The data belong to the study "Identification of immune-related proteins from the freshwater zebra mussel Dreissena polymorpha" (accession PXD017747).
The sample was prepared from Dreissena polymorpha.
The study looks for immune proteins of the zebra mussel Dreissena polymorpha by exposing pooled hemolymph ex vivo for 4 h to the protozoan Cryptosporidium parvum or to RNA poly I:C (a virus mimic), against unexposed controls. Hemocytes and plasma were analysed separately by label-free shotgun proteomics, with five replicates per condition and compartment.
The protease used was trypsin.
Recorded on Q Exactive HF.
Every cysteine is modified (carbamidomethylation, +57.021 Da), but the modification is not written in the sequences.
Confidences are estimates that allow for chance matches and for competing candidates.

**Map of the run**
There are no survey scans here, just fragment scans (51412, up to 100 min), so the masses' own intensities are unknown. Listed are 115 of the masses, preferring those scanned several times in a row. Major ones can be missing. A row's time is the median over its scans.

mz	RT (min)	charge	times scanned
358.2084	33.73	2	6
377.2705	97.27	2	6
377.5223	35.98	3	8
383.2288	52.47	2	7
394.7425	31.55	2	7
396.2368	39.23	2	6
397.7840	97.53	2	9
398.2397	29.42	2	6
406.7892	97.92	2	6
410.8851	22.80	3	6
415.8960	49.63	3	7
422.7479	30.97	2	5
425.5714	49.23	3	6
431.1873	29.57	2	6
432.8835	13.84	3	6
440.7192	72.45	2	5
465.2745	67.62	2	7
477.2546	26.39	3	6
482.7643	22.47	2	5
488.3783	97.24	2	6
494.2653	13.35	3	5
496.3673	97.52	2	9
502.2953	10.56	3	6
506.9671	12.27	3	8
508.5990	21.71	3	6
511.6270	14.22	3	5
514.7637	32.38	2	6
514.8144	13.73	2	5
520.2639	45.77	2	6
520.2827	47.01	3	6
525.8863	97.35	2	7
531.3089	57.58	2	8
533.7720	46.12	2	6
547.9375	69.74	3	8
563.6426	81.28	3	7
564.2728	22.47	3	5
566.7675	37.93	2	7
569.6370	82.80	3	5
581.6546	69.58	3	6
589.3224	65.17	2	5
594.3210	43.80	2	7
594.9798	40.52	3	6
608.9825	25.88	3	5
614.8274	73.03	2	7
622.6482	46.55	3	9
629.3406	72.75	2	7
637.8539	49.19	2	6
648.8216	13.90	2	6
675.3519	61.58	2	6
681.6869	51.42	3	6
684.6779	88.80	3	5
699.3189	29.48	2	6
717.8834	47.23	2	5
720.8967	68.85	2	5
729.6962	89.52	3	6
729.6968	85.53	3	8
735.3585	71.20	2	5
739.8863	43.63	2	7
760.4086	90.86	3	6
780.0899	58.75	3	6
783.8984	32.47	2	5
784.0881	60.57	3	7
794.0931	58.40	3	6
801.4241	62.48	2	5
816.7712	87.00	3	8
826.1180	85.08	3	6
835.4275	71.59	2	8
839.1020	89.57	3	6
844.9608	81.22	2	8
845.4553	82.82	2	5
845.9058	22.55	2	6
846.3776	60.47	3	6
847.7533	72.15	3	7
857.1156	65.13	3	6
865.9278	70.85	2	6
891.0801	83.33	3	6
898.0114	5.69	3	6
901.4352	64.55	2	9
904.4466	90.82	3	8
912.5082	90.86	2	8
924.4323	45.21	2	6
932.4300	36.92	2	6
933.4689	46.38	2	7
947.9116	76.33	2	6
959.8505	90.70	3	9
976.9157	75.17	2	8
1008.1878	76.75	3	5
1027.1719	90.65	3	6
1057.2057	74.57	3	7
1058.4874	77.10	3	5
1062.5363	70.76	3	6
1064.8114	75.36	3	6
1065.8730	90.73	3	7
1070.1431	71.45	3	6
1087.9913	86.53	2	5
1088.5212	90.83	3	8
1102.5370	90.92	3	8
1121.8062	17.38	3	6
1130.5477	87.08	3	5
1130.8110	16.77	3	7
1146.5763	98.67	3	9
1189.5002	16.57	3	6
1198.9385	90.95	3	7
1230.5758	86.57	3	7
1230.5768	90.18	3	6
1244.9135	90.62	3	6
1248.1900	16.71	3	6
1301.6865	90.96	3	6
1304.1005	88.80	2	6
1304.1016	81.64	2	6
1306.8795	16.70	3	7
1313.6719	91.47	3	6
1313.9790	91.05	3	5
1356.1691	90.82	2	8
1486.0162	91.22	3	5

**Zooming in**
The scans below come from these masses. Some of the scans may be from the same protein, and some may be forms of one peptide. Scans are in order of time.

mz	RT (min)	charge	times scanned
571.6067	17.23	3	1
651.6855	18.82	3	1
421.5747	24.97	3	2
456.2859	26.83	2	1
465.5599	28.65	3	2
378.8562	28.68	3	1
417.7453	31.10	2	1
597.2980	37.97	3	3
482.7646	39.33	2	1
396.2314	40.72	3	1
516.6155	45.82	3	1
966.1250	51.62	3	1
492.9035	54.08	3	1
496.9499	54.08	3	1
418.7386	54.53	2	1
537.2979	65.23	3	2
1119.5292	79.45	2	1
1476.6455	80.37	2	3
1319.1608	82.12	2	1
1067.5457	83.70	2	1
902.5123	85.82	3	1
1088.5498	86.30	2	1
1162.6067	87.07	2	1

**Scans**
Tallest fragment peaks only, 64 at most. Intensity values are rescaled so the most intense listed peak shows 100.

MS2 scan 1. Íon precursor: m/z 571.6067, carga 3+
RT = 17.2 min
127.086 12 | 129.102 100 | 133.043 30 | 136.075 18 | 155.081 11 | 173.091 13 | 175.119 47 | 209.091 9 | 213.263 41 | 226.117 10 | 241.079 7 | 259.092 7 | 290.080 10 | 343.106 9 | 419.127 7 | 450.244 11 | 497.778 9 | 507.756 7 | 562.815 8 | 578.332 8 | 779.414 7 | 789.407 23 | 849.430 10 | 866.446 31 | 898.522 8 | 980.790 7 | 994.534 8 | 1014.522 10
Peaks accounted for: 175.119 [y1], 866.446 [y7], 133.043 [imm(C(cam))], 173.091 [a2], 450.244 [y3], 849.430 [y7-NH3], 497.778 [y8++], 343.106 [b3-H2O], 994.534 [y8], 578.332 [y4], 779.414 [y6]
Call: EACEEVKSSNKFQR picked at isotope +1
Match confidence: 90%
Not ruled out: none

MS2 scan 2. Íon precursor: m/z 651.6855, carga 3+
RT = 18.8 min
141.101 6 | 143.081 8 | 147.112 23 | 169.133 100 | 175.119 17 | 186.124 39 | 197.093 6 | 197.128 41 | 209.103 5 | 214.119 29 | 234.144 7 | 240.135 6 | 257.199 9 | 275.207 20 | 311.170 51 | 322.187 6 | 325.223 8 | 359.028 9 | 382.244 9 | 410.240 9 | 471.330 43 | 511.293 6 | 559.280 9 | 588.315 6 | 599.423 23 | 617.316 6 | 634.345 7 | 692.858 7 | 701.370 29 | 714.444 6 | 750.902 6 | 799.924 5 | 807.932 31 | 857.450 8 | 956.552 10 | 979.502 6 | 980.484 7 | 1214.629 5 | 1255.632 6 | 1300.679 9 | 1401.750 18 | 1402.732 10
Peaks accounted for: 311.170 [internal-PVN], 471.330 [y4], 807.932 [y14++], 701.370 [y12++], 147.112 [y1], 599.423 [y5], 275.207 [y2], 1401.750 [y12], 956.552 [y8], 1300.679 [y11], 410.240 [internal-PVNV], 257.199 [y2-H2O], 325.223 [internal-KPV], 857.450 [y15++], 143.081 [b2], 692.858 [y12-NH3++], 714.444 [y6], 750.902 [y13++], 240.135 [b3]
Call: AAPVNVTSEQNQDKPVKK
Match confidence: 99%
Not ruled out: none

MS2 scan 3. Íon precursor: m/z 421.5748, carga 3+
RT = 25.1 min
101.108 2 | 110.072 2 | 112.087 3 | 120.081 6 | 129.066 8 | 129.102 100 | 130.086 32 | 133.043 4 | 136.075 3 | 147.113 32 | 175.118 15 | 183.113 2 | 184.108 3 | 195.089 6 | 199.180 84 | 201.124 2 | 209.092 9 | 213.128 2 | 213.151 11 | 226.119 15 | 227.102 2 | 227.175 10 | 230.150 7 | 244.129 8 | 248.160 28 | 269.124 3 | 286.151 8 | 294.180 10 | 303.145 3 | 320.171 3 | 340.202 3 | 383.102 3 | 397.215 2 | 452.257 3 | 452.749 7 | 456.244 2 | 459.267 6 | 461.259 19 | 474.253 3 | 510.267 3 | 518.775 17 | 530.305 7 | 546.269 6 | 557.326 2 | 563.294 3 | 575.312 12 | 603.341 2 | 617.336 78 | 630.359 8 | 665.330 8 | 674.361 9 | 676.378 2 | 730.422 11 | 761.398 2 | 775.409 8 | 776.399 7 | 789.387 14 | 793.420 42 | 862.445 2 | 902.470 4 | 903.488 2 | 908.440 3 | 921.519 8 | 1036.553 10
Peaks accounted for: 129.102 [y1-H2O], 199.180 [a2], 793.420 [y6], 130.086 [y1-NH3], 147.113 [y1], 248.160 [y2], 461.259 [y7++], 518.775 [y8++], 575.312 [y9++], 227.175 [b2], 1036.553 [y8], 209.092 [internal-PE-H2O], 775.409 [y6-H2O], 630.359 [y5], 921.519 [y7], 244.129 [internal-DK], 776.399 [y6-NH3], 452.749 [y7-NH3++], 230.150 [y2-H2O], 546.269 [internal-YRPE], 452.257 [y7-H2O++], 474.253 [y4], 563.294 [internal-DKYR], 112.087 [imm(R-NH3)], 136.075 [imm(Y)], 320.171 [internal-YR], 510.267 [y8-NH3++], 101.108 [imm(K)], 397.215 [y6++], 227.102 [internal-PE], 903.488 [y7-H2O], 456.244 [y4-H2O]
Call: LLDKYRPETK
Match confidence: 99%
Not ruled out: none

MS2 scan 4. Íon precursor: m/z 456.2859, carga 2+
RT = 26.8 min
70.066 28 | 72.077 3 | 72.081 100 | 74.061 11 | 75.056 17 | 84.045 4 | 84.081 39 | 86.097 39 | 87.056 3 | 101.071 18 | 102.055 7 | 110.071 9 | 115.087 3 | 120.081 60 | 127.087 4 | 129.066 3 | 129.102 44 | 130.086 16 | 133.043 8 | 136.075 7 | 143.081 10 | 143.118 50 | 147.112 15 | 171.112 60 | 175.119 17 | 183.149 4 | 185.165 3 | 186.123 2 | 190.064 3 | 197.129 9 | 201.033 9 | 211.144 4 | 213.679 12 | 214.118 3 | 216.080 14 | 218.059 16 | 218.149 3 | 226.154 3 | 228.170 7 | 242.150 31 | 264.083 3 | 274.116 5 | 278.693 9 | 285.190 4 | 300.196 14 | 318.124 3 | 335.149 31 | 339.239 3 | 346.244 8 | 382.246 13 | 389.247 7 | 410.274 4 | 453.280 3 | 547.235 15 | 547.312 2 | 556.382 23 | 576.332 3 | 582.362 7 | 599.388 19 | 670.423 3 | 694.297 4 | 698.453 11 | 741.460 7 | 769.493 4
Peaks accounted for: 72.081 [imm(V)], 171.112 [b2], 143.118 [a2], 129.102 [y1-H2O], 86.097 [imm(L/I)], 84.081 [imm(K-NH3)], 242.150 [b3], 70.066 [imm(P)], 599.388 [y5], 130.086 [y1-NH3], 147.112 [y1], 300.196 [y5++], 382.246 [internal-PLK[Carbamyl]], 143.081 [internal-AA], 389.247 [y3], 582.362 [y5-NH3], 741.460 [y7], 211.144 [internal-PL], 183.149 [internal-PL-CO], 285.190 [internal-LK[Carbamyl]], 115.087 [internal-AA-CO], 214.118 [internal-AAA], 453.280 [internal-APLK[Carbamyl]], 218.149 [y2], 670.423 [y6]
Call: VAAAPLK[Carbamyl]AK
Match confidence: 90%
Not ruled out: none

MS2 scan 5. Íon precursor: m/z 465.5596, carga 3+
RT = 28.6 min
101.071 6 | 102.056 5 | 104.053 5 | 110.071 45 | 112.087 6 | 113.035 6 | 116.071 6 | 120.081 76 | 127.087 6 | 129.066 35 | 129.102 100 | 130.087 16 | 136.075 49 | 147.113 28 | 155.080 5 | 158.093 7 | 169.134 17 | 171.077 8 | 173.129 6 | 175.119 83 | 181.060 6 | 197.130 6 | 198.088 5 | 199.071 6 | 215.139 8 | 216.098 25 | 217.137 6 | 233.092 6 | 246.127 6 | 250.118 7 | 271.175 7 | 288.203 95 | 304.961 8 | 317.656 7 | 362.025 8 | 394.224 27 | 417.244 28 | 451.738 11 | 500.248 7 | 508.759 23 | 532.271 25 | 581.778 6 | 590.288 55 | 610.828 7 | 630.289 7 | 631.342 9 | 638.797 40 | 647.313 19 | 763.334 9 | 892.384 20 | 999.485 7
Peaks accounted for: 288.203 [y2], 175.119 [y1], 590.288 [y9++], 136.075 [imm(Y)], 638.797 [y10-NH3++], 417.244 [y3], 394.224 [y6++], 216.098 [b2], 532.271 [y4], 508.759 [y8++], 647.313 [y10++], 451.738 [y7++], 631.342 [y5], 500.248 [y8-NH3++], 999.485 [y8-NH3], 158.093 [y1-NH3], 271.175 [y2-NH3], 112.087 [imm(R-NH3)], 581.778 [y9-NH3++], 199.071 [b2-NH3], 102.056 [imm(E)], 198.088 [b2-H2O]
Call: TNYNDRVDEIR
Match confidence: 99%
Not ruled out: none

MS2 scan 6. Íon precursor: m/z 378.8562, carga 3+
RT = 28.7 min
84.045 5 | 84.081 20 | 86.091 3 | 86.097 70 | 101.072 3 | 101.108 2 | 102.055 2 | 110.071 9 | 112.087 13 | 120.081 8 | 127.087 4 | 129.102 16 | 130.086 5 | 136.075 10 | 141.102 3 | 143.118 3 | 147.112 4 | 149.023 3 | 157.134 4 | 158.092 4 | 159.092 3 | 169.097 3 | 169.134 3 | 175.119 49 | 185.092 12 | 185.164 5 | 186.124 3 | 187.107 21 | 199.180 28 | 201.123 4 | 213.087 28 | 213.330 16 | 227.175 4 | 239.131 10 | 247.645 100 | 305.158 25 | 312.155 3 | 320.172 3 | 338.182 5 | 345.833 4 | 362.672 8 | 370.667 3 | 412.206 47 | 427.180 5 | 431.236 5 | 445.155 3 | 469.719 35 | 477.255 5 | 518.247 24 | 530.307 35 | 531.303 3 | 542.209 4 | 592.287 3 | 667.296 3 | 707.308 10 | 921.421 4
Peaks accounted for: 247.645 [y3++], 175.119 [y1], 412.206 [y6++], 469.719 [y7++], 213.087 [internal-PD], 305.158 [y4++], 518.247 [y8++], 112.087 [imm(R-NH3)], 185.092 [internal-PD-CO], 136.075 [imm(Y)], 707.308 [y5-NH3], 239.131 [y3-NH3++], 362.672 [y5++], 427.180 [internal-PDVD], 477.255 [y3-NH3], 158.092 [y1-NH3], 542.209 [internal-PDVDD], 345.833 [y8+++], 312.155 [b3], 592.287 [y4-NH3], 169.134 [a2], 445.155 [internal-DVDD], 320.172 [internal-YR]
Call: VPDVDDYRR
Match confidence: 99%
Not ruled out: none

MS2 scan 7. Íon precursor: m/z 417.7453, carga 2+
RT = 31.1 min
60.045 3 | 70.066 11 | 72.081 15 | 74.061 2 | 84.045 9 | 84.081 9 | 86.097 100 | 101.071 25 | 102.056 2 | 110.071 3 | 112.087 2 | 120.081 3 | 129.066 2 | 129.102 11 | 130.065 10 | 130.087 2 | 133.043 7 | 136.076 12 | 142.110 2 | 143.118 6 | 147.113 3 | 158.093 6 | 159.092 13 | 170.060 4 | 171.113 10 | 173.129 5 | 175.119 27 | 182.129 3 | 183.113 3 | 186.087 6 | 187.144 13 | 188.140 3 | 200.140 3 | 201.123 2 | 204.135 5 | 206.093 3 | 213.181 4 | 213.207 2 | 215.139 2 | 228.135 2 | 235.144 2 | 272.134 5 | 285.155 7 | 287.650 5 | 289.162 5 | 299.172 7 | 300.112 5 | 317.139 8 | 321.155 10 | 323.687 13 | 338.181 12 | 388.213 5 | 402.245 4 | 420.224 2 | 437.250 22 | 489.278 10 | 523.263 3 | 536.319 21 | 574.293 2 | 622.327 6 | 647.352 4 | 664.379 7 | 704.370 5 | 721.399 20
Peaks accounted for: 86.097 [imm(L/I)], 175.119 [y1], 101.071 [imm(Q)], 437.250 [y3], 536.319 [y4], 721.399 [y6], 72.081 [imm(V)], 136.076 [imm(Y)], 338.181 [y2], 171.113 [b2], 321.155 [y2-NH3], 84.045 [imm(Q-NH3)], 299.172 [b3], 285.155 [internal-GQV], 664.379 [y5], 143.118 [a2], 186.087 [internal-GQ], 158.093 [y1-NH3], 704.370 [y6-NH3], 647.352 [y5-NH3], 200.140 [internal-QV-CO], 228.135 [internal-QV], 420.224 [y3-NH3], 112.087 [imm(R-NH3)]
Call: LGQVVYR
Match confidence: 99%
Not ruled out: none

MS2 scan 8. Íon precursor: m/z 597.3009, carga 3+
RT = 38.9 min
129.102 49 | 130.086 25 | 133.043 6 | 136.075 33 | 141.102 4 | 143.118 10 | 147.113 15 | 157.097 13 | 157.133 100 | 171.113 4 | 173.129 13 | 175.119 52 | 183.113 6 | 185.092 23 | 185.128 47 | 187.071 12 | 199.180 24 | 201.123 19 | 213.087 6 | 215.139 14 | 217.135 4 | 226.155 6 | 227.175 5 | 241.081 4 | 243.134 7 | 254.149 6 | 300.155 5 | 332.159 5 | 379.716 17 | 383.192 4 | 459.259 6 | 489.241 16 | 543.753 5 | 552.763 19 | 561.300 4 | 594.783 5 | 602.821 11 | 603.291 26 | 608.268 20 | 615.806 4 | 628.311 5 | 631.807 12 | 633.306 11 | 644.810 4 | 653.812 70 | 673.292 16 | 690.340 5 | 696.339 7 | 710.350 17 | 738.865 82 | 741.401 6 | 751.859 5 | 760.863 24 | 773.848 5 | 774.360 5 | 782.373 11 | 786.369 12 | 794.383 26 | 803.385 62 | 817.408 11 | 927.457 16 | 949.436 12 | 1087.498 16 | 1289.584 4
Peaks accounted for: 157.133 [a2], 738.865 [y13++], 653.812 [y11++], 803.385 [y14++], 175.119 [y1], 185.128 [b2], 794.383 [y14-H2O++], 603.291 [y10++], 552.763 [y9++], 710.350 [y12++], 379.716 [y6++], 927.457 [y8-NH3], 489.241 [y4], 1087.498 [y9-NH3], 215.139 [internal-IT], 187.071 [internal-EG], 143.118 [internal-GI-CO], 243.134 [internal-LE], 133.043 [imm(C(cam))], 741.401 [y6-NH3], 543.753 [y9-H2O++], 300.155 [internal-LEG], 628.311 [y5-NH3], 644.810 [y11-H2O++], 171.113 [internal-GI], 1289.584 [y11-NH3]
Call: ALEGITTCGEIRGQER
Match confidence: 99%
Not ruled out: none

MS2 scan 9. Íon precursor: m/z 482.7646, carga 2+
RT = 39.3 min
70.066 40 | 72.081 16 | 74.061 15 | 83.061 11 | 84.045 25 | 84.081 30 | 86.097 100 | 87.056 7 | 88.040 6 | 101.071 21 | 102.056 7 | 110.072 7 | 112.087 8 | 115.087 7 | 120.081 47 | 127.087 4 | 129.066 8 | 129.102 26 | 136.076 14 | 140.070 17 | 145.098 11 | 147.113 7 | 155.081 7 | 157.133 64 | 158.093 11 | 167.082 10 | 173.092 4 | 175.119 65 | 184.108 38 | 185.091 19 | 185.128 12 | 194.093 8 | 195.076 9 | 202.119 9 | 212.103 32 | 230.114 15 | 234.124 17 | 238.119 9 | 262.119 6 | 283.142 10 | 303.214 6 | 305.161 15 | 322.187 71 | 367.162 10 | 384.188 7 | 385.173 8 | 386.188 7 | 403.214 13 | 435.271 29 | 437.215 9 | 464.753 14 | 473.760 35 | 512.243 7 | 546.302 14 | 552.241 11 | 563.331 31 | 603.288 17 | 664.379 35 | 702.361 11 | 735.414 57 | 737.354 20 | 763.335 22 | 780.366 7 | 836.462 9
Peaks accounted for: 86.097 [imm(L/I)], 322.187 [y2], 175.119 [y1], 735.414 [y6], 120.081 [imm(F)], 664.379 [y5], 473.760 [parent-H2O++], 212.103 [b2-H2O], 563.331 [y4], 435.271 [y3], 84.045 [imm(Q-NH3)], 101.071 [a1], 305.161 [y2-NH3], 74.061 [imm(T)], 230.114 [b2], 546.302 [y4-NH3], 145.098 [internal-TA-CO], 158.093 [y1-NH3], 283.142 [b3-H2O], 836.462 [y7], 202.119 [a2], 112.087 [imm(R-NH3)], 385.173 [b4-NH3], 155.081 [internal-TA-H2O], 512.243 [b5-H2O], 384.188 [b4-H2O], 173.092 [internal-TA]
Call: QTATQLFR
Match confidence: 99%
Not ruled out: none

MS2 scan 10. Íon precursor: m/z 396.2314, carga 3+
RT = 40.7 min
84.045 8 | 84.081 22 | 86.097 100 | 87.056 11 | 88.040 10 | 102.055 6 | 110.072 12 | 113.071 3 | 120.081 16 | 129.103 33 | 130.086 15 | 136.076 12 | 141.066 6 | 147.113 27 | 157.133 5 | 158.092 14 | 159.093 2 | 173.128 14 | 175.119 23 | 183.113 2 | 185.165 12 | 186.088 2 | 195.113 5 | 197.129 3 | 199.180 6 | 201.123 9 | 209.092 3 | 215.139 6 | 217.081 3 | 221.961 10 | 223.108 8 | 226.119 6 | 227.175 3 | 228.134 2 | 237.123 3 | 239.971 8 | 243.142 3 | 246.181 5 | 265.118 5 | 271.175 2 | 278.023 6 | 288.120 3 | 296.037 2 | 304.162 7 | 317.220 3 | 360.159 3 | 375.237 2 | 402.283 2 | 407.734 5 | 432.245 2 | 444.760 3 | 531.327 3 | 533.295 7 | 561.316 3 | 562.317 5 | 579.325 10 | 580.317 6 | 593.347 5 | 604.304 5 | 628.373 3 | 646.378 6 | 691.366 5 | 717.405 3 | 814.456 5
Peaks accounted for: 86.097 [imm(L/I)], 129.103 [y1-H2O], 147.113 [y1], 84.081 [imm(K-NH3)], 130.086 [y1-NH3], 158.092 [a2], 87.056 [a1], 88.040 [imm(D)], 533.295 [y5], 646.378 [y6], 246.181 [y2], 628.373 [y6-H2O], 317.220 [y3], 444.760 [y8++], 288.120 [internal-TDA], 186.088 [b2], 432.245 [y4], 271.175 [a3]
Call: NALNKLTDAVK
Match confidence: 99%
Not ruled out: none

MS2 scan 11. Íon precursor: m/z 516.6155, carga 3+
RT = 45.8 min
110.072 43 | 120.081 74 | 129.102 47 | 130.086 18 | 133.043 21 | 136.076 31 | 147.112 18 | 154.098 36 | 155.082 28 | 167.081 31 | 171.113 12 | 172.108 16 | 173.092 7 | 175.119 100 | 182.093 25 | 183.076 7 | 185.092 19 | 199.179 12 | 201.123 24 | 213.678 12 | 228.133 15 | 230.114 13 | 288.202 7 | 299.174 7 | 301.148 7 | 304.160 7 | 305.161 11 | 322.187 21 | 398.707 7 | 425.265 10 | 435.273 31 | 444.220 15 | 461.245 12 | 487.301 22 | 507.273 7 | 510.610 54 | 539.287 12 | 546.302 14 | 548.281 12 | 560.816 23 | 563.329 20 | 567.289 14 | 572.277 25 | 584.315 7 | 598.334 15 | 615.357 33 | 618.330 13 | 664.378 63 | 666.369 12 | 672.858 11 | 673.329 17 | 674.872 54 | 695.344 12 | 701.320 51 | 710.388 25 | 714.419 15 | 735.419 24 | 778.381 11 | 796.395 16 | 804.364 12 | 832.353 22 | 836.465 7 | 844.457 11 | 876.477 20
Against scan 9, this peptide measures about 583.31 Da heavier. The peaks in common include that scan's y1, y2, y3, y4, y5, y6 and y7.
Peaks accounted for: 175.119 [y1], 120.081 [imm(F)], 664.378 [y5], 510.610 [parent-H2O+++], 674.872 [y11++], 435.273 [y3], 155.082 [internal-TA-H2O], 710.388 [y12++], 182.093 [b2-H2O], 735.419 [y6], 560.816 [y9++], 322.187 [y2], 563.329 [y4], 172.108 [a2], 796.395 [b7-NH3], 567.289 [b5-NH3], 546.302 [y4-NH3], 618.330 [y10++], 230.114 [internal-QT], 548.281 [b10-H2O++], 695.344 [b6-NH3], 305.161 [y2-NH3], 173.092 [internal-TA], 584.315 [b5], 836.465 [y7], 183.076 [b2-NH3], 398.707 [b7-NH3++]
Call: QALDRQTATQLFR
Match confidence: 99%
Not ruled out: none

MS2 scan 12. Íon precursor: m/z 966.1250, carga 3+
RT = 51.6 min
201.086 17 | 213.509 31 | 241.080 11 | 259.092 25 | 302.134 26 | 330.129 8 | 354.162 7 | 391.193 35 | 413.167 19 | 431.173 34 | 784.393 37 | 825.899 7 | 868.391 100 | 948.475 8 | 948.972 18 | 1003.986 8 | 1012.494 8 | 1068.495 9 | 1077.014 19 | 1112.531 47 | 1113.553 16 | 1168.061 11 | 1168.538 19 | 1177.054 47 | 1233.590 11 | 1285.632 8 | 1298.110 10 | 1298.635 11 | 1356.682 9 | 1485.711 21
Peaks accounted for: 868.391 [y7], 1177.054 [y20++], 1112.531 [y19++], 784.393 [y13++], 391.193 [y3], 431.173 [b4], 302.134 [b3], 259.092 [internal-EE], 1168.538 [y20-NH3++], 413.167 [b4-H2O], 1077.014 [y18++], 201.086 [internal-AE], 1233.590 [y21++], 241.080 [internal-EE-H2O], 1298.110 [y22++], 1068.495 [y18-NH3++], 1012.494 [y17++], 330.129 [internal-AEE], 1003.986 [y17-NH3++]
Call: TAEEIEAEQNVDLTTLRDPQHDTDR
Match confidence: 90%
Not ruled out: none

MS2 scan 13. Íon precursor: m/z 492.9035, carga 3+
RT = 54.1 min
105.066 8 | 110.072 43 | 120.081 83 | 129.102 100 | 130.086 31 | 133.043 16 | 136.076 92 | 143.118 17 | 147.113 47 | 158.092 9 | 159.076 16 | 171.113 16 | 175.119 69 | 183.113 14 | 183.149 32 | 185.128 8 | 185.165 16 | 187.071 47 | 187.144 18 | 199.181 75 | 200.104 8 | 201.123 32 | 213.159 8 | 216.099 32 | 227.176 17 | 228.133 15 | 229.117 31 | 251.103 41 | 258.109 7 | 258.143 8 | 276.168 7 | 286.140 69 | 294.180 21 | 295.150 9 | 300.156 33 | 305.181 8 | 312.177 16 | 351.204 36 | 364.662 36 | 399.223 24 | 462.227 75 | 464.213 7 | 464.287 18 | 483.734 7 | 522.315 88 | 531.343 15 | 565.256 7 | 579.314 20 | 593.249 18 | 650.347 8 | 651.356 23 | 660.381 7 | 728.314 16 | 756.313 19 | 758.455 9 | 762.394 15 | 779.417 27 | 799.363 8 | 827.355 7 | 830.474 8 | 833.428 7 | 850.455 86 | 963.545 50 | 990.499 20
Peaks accounted for: 129.102 [y1-H2O], 136.076 [imm(Y)], 120.081 [imm(F)], 286.140 [internal-DIG], 147.113 [y1], 351.204 [y3], 300.156 [internal-ADI], 130.086 [y1-NH3], 294.180 [y2], 579.314 [y5], 756.313 [b5], 464.287 [y4], 593.249 [b4], 728.314 [a5], 133.043 [a1], 650.347 [y6], 258.109 [internal-AAD], 827.355 [b6], 276.168 [y2-H2O], 464.213 [b3], 565.256 [a4]
Call: CFREYAADIGFK
Match confidence: 99%
Not ruled out: none

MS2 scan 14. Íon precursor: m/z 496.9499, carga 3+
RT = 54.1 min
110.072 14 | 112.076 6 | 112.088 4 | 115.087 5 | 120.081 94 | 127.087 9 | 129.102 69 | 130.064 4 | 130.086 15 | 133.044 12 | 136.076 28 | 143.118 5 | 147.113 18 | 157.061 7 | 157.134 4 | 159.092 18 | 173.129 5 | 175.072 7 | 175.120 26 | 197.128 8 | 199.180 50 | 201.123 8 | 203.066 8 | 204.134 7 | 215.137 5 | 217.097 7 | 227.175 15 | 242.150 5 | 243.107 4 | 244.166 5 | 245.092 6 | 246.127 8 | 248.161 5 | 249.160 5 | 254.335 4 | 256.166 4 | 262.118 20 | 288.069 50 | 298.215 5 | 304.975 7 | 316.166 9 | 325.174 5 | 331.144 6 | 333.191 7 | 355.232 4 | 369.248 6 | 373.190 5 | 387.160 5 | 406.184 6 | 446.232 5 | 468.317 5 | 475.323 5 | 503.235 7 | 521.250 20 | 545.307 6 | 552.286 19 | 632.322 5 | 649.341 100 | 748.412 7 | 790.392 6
Peaks accounted for: 649.341 [y6], 129.102 [y1-H2O], 199.180 [a2], 552.286 [y5], 147.113 [y1], 130.086 [y1-NH3], 227.175 [b2], 110.072 [imm(H)], 133.044 [imm(C(cam))], 748.412 [y7], 503.235 [internal-PPNGH], 369.248 [b4], 406.184 [internal-PNGH], 331.144 [internal-AVC], 468.317 [b5], 373.190 [internal-VCL], 242.150 [internal-AAV], 298.215 [b3], 632.322 [y6-NH3], 325.174 [y6++], 355.232 [internal-LAAV], 256.166 [internal-LAA]
Call: LLAAVCLVPPNGHK
Match confidence: 99%
Not ruled out: none

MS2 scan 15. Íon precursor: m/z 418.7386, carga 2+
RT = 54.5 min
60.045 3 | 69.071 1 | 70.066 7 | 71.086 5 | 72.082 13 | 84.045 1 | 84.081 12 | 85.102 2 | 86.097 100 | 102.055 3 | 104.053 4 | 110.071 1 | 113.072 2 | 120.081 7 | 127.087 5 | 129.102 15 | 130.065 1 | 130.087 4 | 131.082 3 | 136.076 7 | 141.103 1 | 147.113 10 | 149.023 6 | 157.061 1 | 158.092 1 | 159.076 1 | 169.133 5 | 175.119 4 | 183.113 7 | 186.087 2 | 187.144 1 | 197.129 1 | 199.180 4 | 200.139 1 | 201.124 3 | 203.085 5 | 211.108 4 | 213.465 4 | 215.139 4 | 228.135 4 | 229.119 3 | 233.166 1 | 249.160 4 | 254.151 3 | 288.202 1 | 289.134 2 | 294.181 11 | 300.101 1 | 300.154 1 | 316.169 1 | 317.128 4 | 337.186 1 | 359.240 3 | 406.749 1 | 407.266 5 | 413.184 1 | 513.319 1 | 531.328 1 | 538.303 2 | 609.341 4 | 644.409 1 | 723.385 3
Peaks accounted for: 86.097 [imm(L/I)], 129.102 [y1-H2O], 84.081 [imm(K-NH3)], 294.181 [y2], 147.113 [y1], 120.081 [imm(F)], 203.085 [internal-AM], 407.266 [y3], 317.128 [internal-NAM], 228.135 [b2], 130.087 [y1-NH3], 609.341 [y5], 104.053 [imm(M)], 211.108 [b2-NH3], 723.385 [y6], 186.087 [internal-NA], 538.303 [y4], 316.169 [internal-AML], 158.092 [internal-NA-CO], 200.139 [a2], 413.184 [b4-NH3]
Call: LNAMLFK
Match confidence: 99%
Not ruled out: none

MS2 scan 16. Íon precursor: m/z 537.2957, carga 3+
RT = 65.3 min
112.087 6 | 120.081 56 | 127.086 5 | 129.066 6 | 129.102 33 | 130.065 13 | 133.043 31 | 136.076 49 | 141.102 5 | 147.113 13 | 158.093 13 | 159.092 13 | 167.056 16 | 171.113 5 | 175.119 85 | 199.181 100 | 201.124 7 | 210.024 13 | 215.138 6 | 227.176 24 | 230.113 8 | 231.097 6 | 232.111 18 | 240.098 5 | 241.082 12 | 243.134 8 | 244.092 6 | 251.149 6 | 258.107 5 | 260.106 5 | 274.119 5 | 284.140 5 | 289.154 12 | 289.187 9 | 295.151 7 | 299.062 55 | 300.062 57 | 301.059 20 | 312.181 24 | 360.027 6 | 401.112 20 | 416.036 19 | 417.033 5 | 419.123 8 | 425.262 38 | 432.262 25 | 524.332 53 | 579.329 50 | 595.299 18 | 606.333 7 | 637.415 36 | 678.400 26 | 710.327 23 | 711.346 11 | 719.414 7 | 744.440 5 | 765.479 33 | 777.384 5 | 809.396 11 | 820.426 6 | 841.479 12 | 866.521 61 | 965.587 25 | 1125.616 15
Peaks accounted for: 199.181 [a2], 175.119 [y1], 866.521 [y7], 524.332 [y4], 425.262 [y3], 637.415 [y5], 765.479 [y6], 133.043 [imm(C(cam))], 965.587 [y8], 227.176 [b2], 312.181 [y2], 401.112 [internal-EEC-H2O], 1125.616 [y9], 158.093 [y1-NH3], 419.123 [internal-EEC], 295.151 [y2-NH3], 112.087 [imm(R-NH3)]
Call: LIEECVTQIVLHR
Match confidence: 99%
Not ruled out: none

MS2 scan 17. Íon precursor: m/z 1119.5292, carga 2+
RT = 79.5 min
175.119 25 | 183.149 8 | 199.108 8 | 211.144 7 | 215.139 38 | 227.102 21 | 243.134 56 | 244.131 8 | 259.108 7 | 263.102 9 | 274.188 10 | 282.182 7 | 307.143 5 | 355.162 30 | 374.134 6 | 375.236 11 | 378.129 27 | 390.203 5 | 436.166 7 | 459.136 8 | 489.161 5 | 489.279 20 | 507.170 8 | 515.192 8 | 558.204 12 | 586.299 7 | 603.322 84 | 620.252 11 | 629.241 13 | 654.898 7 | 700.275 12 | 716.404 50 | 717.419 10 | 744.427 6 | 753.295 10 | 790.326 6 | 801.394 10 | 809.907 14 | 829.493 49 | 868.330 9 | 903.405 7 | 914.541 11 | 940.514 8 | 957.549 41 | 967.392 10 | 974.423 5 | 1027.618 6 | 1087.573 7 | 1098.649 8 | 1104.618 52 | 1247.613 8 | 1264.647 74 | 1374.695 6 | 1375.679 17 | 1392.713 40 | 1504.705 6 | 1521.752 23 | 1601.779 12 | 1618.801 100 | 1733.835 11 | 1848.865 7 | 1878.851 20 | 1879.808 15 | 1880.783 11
Peaks accounted for: 1618.801 [y13], 603.322 [y5], 1264.647 [y10], 243.134 [b2], 1104.618 [y9], 716.404 [y6], 829.493 [y7], 957.549 [y8], 1392.713 [y11], 215.139 [a2], 355.162 [internal-PEQ], 378.129 [internal-FDD], 175.119 [y1], 1521.752 [y12], 227.102 [internal-PE], 489.279 [y4], 1375.679 [y11-NH3], 809.907 [y13++], 1601.779 [y13-NH3], 1733.835 [y14], 620.252 [b5], 375.236 [y3], 801.394 [y13-NH3++], 274.188 [y2], 263.102 [internal-FD], 199.108 [internal-PE-CO], 1247.613 [y10-NH3], 940.514 [y8-NH3], 507.170 [internal-EFDD], 515.192 [internal-PEQC], 436.166 [internal-QCF], 1848.865 [y15], 586.299 [y5-NH3], 1374.695 [y11-H2O], 390.203 [b3]
Call: IEFDDPEQCFQLINNTVR
Match confidence: 99%
Not ruled out: none

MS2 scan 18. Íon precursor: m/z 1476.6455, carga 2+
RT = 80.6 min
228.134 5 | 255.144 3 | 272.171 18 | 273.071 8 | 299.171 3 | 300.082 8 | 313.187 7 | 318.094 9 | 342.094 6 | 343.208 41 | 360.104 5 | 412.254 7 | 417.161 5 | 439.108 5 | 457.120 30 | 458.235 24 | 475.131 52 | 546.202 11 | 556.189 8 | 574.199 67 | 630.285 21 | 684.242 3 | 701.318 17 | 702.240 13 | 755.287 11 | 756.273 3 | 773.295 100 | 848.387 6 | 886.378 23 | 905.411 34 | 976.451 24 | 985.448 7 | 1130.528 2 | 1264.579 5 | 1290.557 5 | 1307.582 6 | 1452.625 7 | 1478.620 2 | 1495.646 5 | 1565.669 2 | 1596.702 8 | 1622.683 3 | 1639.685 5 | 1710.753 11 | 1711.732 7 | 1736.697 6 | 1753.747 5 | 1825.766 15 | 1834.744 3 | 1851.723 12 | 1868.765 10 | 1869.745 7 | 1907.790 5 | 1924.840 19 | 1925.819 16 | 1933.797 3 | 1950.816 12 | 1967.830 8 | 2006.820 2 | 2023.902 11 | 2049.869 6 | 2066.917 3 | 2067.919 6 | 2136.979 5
Peaks accounted for: none
Call: unknown

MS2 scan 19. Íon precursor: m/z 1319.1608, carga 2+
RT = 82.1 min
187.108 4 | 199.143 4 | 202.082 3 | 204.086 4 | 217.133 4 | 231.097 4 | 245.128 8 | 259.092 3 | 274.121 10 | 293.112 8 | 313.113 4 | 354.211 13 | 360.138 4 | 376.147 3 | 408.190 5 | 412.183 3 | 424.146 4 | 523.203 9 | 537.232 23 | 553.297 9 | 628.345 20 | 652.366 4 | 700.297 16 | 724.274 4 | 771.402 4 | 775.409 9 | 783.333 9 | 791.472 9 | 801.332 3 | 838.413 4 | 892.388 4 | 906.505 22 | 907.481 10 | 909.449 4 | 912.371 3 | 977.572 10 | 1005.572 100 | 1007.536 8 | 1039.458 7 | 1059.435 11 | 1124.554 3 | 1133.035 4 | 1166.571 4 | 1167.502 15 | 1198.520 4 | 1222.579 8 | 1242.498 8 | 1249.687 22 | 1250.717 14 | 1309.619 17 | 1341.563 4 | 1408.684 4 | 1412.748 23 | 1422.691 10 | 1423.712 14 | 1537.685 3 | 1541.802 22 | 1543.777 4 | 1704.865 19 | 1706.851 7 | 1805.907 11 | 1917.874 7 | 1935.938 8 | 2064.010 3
Peaks accounted for: 1005.572 [b10], 1412.748 [b13], 537.232 [internal-PFYE], 906.505 [b9], 1541.802 [b14], 1249.687 [b12], 1704.865 [b15], 700.297 [internal-PFYEY], 354.211 [b4], 1805.907 [b16], 977.572 [a10], 523.203 [internal-EYTE], 553.297 [internal-PLNLD], 791.472 [b8], 245.128 [internal-PF], 293.112 [internal-YE], 408.190 [internal-PFY], 771.402 [b14++], 360.138 [internal-TEE], 217.133 [internal-PF-CO], 187.108 [internal-SV], 1133.035 [b20++], 652.366 [internal-PLNLDV], 199.143 [internal-VV], 231.097 [internal-TE], 202.082 [internal-NS], 259.092 [internal-EE], 2064.010 [b18]
Call: KGPAPLNLDVPFYEYTEENSVVVG
Match confidence: 90%
Not ruled out: none

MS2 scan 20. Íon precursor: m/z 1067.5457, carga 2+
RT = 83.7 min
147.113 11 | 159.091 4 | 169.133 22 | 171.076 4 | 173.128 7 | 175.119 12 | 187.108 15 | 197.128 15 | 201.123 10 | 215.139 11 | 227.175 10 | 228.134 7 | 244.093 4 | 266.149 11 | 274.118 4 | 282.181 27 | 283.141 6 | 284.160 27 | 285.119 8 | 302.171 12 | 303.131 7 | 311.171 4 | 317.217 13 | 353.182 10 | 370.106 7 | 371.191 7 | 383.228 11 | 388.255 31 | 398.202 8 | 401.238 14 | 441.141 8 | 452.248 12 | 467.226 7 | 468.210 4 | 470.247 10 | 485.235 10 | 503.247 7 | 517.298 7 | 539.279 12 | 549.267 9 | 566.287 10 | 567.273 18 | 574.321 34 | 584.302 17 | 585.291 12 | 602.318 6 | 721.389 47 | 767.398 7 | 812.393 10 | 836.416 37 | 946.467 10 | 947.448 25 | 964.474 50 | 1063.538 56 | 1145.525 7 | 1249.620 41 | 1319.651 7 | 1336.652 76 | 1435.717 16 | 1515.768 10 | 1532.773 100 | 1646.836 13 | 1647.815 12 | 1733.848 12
Peaks accounted for: 1532.773 [y14], 1336.652 [y12], 1063.538 [y10], 964.474 [y9], 721.389 [y7], 1249.620 [y11], 836.416 [y8], 574.321 [y6], 388.255 [y4], 284.160 [internal-PVS], 282.181 [b3-H2O], 947.448 [y9-NH3], 169.133 [internal-PV-CO], 584.302 [b6-H2O], 1435.717 [y13], 187.108 [b2], 197.128 [internal-PV], 401.238 [b4], 317.217 [y3], 1733.848 [y16], 585.291 [b6-NH3], 302.171 [internal-SLT], 215.139 [internal-LT], 383.228 [b4-H2O], 147.113 [y1], 266.149 [internal-PVS-H2O], 946.467 [y9-H2O], 201.123 [internal-SL], 285.119 [internal-TSN-H2O], 398.202 [internal-SNPV], 371.191 [internal-EAGL], 517.298 [y5], 173.128 [internal-SL-CO], 228.134 [internal-VQ], 303.131 [internal-TSN], 602.318 [b6], 274.118 [internal-SW], 244.093 [internal-QD], 159.091 [imm(W)], 311.171 [internal-NPV]
Call: VSLTSNPVSWVQDFGEAGLK
Match confidence: 99%
Not ruled out: none

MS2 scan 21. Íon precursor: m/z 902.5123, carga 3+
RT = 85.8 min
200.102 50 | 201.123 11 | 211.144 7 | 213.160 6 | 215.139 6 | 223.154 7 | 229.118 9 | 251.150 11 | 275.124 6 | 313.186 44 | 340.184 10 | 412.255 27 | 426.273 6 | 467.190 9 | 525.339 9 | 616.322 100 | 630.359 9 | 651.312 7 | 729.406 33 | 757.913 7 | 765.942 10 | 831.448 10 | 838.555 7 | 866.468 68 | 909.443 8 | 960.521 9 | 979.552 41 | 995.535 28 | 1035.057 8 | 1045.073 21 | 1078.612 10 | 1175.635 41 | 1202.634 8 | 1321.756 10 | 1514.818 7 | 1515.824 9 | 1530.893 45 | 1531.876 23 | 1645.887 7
Peaks accounted for: 616.322 [y5], 866.468 [y7], 200.102 [b2], 1530.893 [y13], 313.186 [b3], 979.552 [y8], 1175.635 [b11], 729.406 [y6], 412.255 [b4], 251.150 [internal-LH], 765.942 [y13++], 1078.612 [y9], 340.184 [internal-PLE], 467.190 [internal-HDVD], 1515.824 [b14 isotope], 525.339 [b5], 757.913 [b14++], 223.154 [internal-LH-CO], 1514.818 [b14], 211.144 [internal-PL], 213.160 [internal-LV]
Call: AQLVIIAHDVDPLELVLHLPALCR
Match confidence: 99%
Not ruled out: none

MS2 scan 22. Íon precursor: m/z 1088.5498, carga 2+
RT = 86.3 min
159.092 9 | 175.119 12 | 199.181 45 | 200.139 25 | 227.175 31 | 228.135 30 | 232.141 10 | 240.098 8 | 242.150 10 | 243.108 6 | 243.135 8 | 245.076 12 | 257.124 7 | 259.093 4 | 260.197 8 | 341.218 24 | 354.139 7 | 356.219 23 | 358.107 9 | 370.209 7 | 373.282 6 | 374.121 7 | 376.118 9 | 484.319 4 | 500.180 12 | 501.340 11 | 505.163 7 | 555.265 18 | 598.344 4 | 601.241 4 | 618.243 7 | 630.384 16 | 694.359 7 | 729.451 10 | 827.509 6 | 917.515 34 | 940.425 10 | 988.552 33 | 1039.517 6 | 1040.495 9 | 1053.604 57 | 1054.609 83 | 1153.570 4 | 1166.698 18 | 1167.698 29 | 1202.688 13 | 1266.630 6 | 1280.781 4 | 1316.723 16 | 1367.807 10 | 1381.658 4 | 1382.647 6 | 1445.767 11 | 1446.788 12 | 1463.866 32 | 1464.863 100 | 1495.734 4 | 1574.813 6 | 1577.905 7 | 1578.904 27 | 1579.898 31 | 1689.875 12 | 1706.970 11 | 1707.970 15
Peaks accounted for: 199.181 [a2], 917.515 [y8], 988.552 [y9], 227.175 [b2], 356.219 [b3], 1316.723 [y12], 630.384 [y5], 1202.688 [y11], 1445.767 [y13], 501.340 [y4], 729.451 [y6], 358.107 [internal-EMD-H2O], 376.118 [internal-EMD], 260.197 [y2], 374.121 [internal-DEE], 505.163 [internal-EMDE], 1574.813 [y14], 373.282 [y3], 484.319 [y4-NH3]
Call: IIEMDEENLTAGMVEQLLK
Match confidence: 99%
Not ruled out: none
Another precursor seems to contribute: NLLQQNPSLLPELLQQIGR, 2+, precursor 1087.62. Ions: 175.119 [y1], 228.135 [b2], 232.141 [y2], 341.218 [b3], 827.509 [y7], 1053.604 [y9], 1166.698 [y10], 1463.866 [y13], 1577.905 [y14]

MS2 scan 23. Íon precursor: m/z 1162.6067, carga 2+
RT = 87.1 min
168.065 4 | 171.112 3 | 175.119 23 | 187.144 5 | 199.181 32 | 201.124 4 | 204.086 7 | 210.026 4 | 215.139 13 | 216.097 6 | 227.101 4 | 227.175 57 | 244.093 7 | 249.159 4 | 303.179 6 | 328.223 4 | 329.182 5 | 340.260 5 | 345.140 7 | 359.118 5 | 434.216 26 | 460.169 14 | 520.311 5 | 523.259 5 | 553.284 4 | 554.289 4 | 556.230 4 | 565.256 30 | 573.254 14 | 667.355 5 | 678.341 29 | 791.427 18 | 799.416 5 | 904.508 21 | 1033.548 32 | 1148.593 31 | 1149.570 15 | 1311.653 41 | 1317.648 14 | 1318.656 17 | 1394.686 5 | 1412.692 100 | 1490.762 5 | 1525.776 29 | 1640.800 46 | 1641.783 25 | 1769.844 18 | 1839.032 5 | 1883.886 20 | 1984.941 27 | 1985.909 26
Peaks accounted for: 1412.692 [y11], 227.175 [b2], 1640.800 [y13], 1311.653 [y10], 1033.548 [y8], 199.181 [a2], 1148.593 [y9], 565.256 [y4], 1525.776 [y12], 678.341 [y5], 1984.941 [y16], 434.216 [y3], 175.119 [y1], 904.508 [y7], 1883.886 [y15], 1769.844 [y14], 791.427 [y6], 460.169 [internal-TNED], 215.139 [internal-IT], 244.093 [internal-NE], 345.140 [internal-TNE], 216.097 [internal-TN], 303.179 [y2], 187.144 [internal-IT-CO], 329.182 [internal-ITN], 799.416 [b7], 1394.686 [y11-H2O], 359.118 [internal-NED], 667.355 [b6-NH3], 340.260 [b3], 328.223 [internal-LIT]
Call: ILITNEDITYDELLLMMQR
Match confidence: 90%
Not ruled out: none

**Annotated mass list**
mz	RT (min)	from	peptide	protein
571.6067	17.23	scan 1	EACEEVKSSNKFQR picked at isotope +1	Diaphanous (A0A9D4KIK3)
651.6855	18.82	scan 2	AAPVNVTSEQNQDKPVKK	Diaphanous (A0A9D4KIK3)
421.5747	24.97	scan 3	LLDKYRPETK	60S ribosomal protein L7a (A0A9D4J7A4)
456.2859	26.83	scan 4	VAAAPLK[Carbamyl]AK	60S ribosomal protein L7a (A0A9D4J7A4)
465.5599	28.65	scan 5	TNYNDRVDEIR	60S ribosomal protein L7a (A0A9D4J7A4)
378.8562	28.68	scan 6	VPDVDDYRR	Cytochrome b-c1 complex subunit Rieske, mitochondrial (A0A9D4E9Z3)
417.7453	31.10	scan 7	LGQVVYR	60S ribosomal protein L7a (A0A9D4J7A4)
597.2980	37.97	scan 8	ALEGITTCGEIRGQER	Diaphanous (A0A9D4KIK3)
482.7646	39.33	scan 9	QTATQLFR	60S ribosomal protein L7a (A0A9D4J7A4)
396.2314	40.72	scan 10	NALNKLTDAVK	60S ribosomal protein L7a (A0A9D4J7A4)
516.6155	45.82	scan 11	QALDRQTATQLFR	60S ribosomal protein L7a (A0A9D4J7A4)
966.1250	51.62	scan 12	TAEEIEAEQNVDLTTLRDPQHDTDR	Cytochrome b-c1 complex subunit Rieske, mitochondrial (A0A9D4E9Z3)
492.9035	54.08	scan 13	CFREYAADIGFK	Small ribosomal subunit protein uS14 (A0A9D4KWK6)
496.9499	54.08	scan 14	LLAAVCLVPPNGHK	Diaphanous (A0A9D4KIK3)
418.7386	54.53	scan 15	LNAMLFK	Diaphanous (A0A9D4KIK3)
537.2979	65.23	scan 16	LIEECVTQIVLHR	Diaphanous (A0A9D4KIK3)
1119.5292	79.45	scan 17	IEFDDPEQCFQLINNTVR	Diaphanous (A0A9D4KIK3)
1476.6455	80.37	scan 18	unknown	-
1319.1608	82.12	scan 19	KGPAPLNLDVPFYEYTEENSVVVG	Cytochrome b-c1 complex subunit Rieske, mitochondrial (A0A9D4E9Z3)
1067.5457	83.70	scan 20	VSLTSNPVSWVQDFGEAGLK	Diaphanous (A0A9D4KIK3)
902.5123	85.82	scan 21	AQLVIIAHDVDPLELVLHLPALCR	60S ribosomal protein L7a (A0A9D4J7A4)
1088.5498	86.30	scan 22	IIEMDEENLTAGMVEQLLK	Diaphanous (A0A9D4KIK3)
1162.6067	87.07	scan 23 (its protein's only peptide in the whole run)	ILITNEDITYDELLLMMQR	PB1 domain-containing protein (A0A9D4CJ14) (rests on one peptide)

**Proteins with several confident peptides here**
- Scans 1, 2, 8, 14, 15, 16, 17, 20 and 22: 9 peptides of Diaphanous (DPMN_113377, A0A9D4KIK3). These scans cover residues 64-83, 398-411, 413-428, 519-536, 567-579, 861-878, 911-929, 970-976 and 995-1008 of its 1213 residues.
- Scans 3, 4, 5, 7, 9, 10, 11 and 21: 8 peptides of 60S ribosomal protein L7a (DPMN_156138, A0A9D4J7A4). These scans cover residues 11-19, 85-107, 152-175, 190-196 and 213-234 of its 266 residues.
- Scans 6, 12 and 19: 3 peptides of Cytochrome b-c1 complex subunit Rieske, mitochondrial (DPMN_176716, A0A9D4E9Z3). These scans cover residues 71-79, 165-189 and 236-259 of its 259 residues.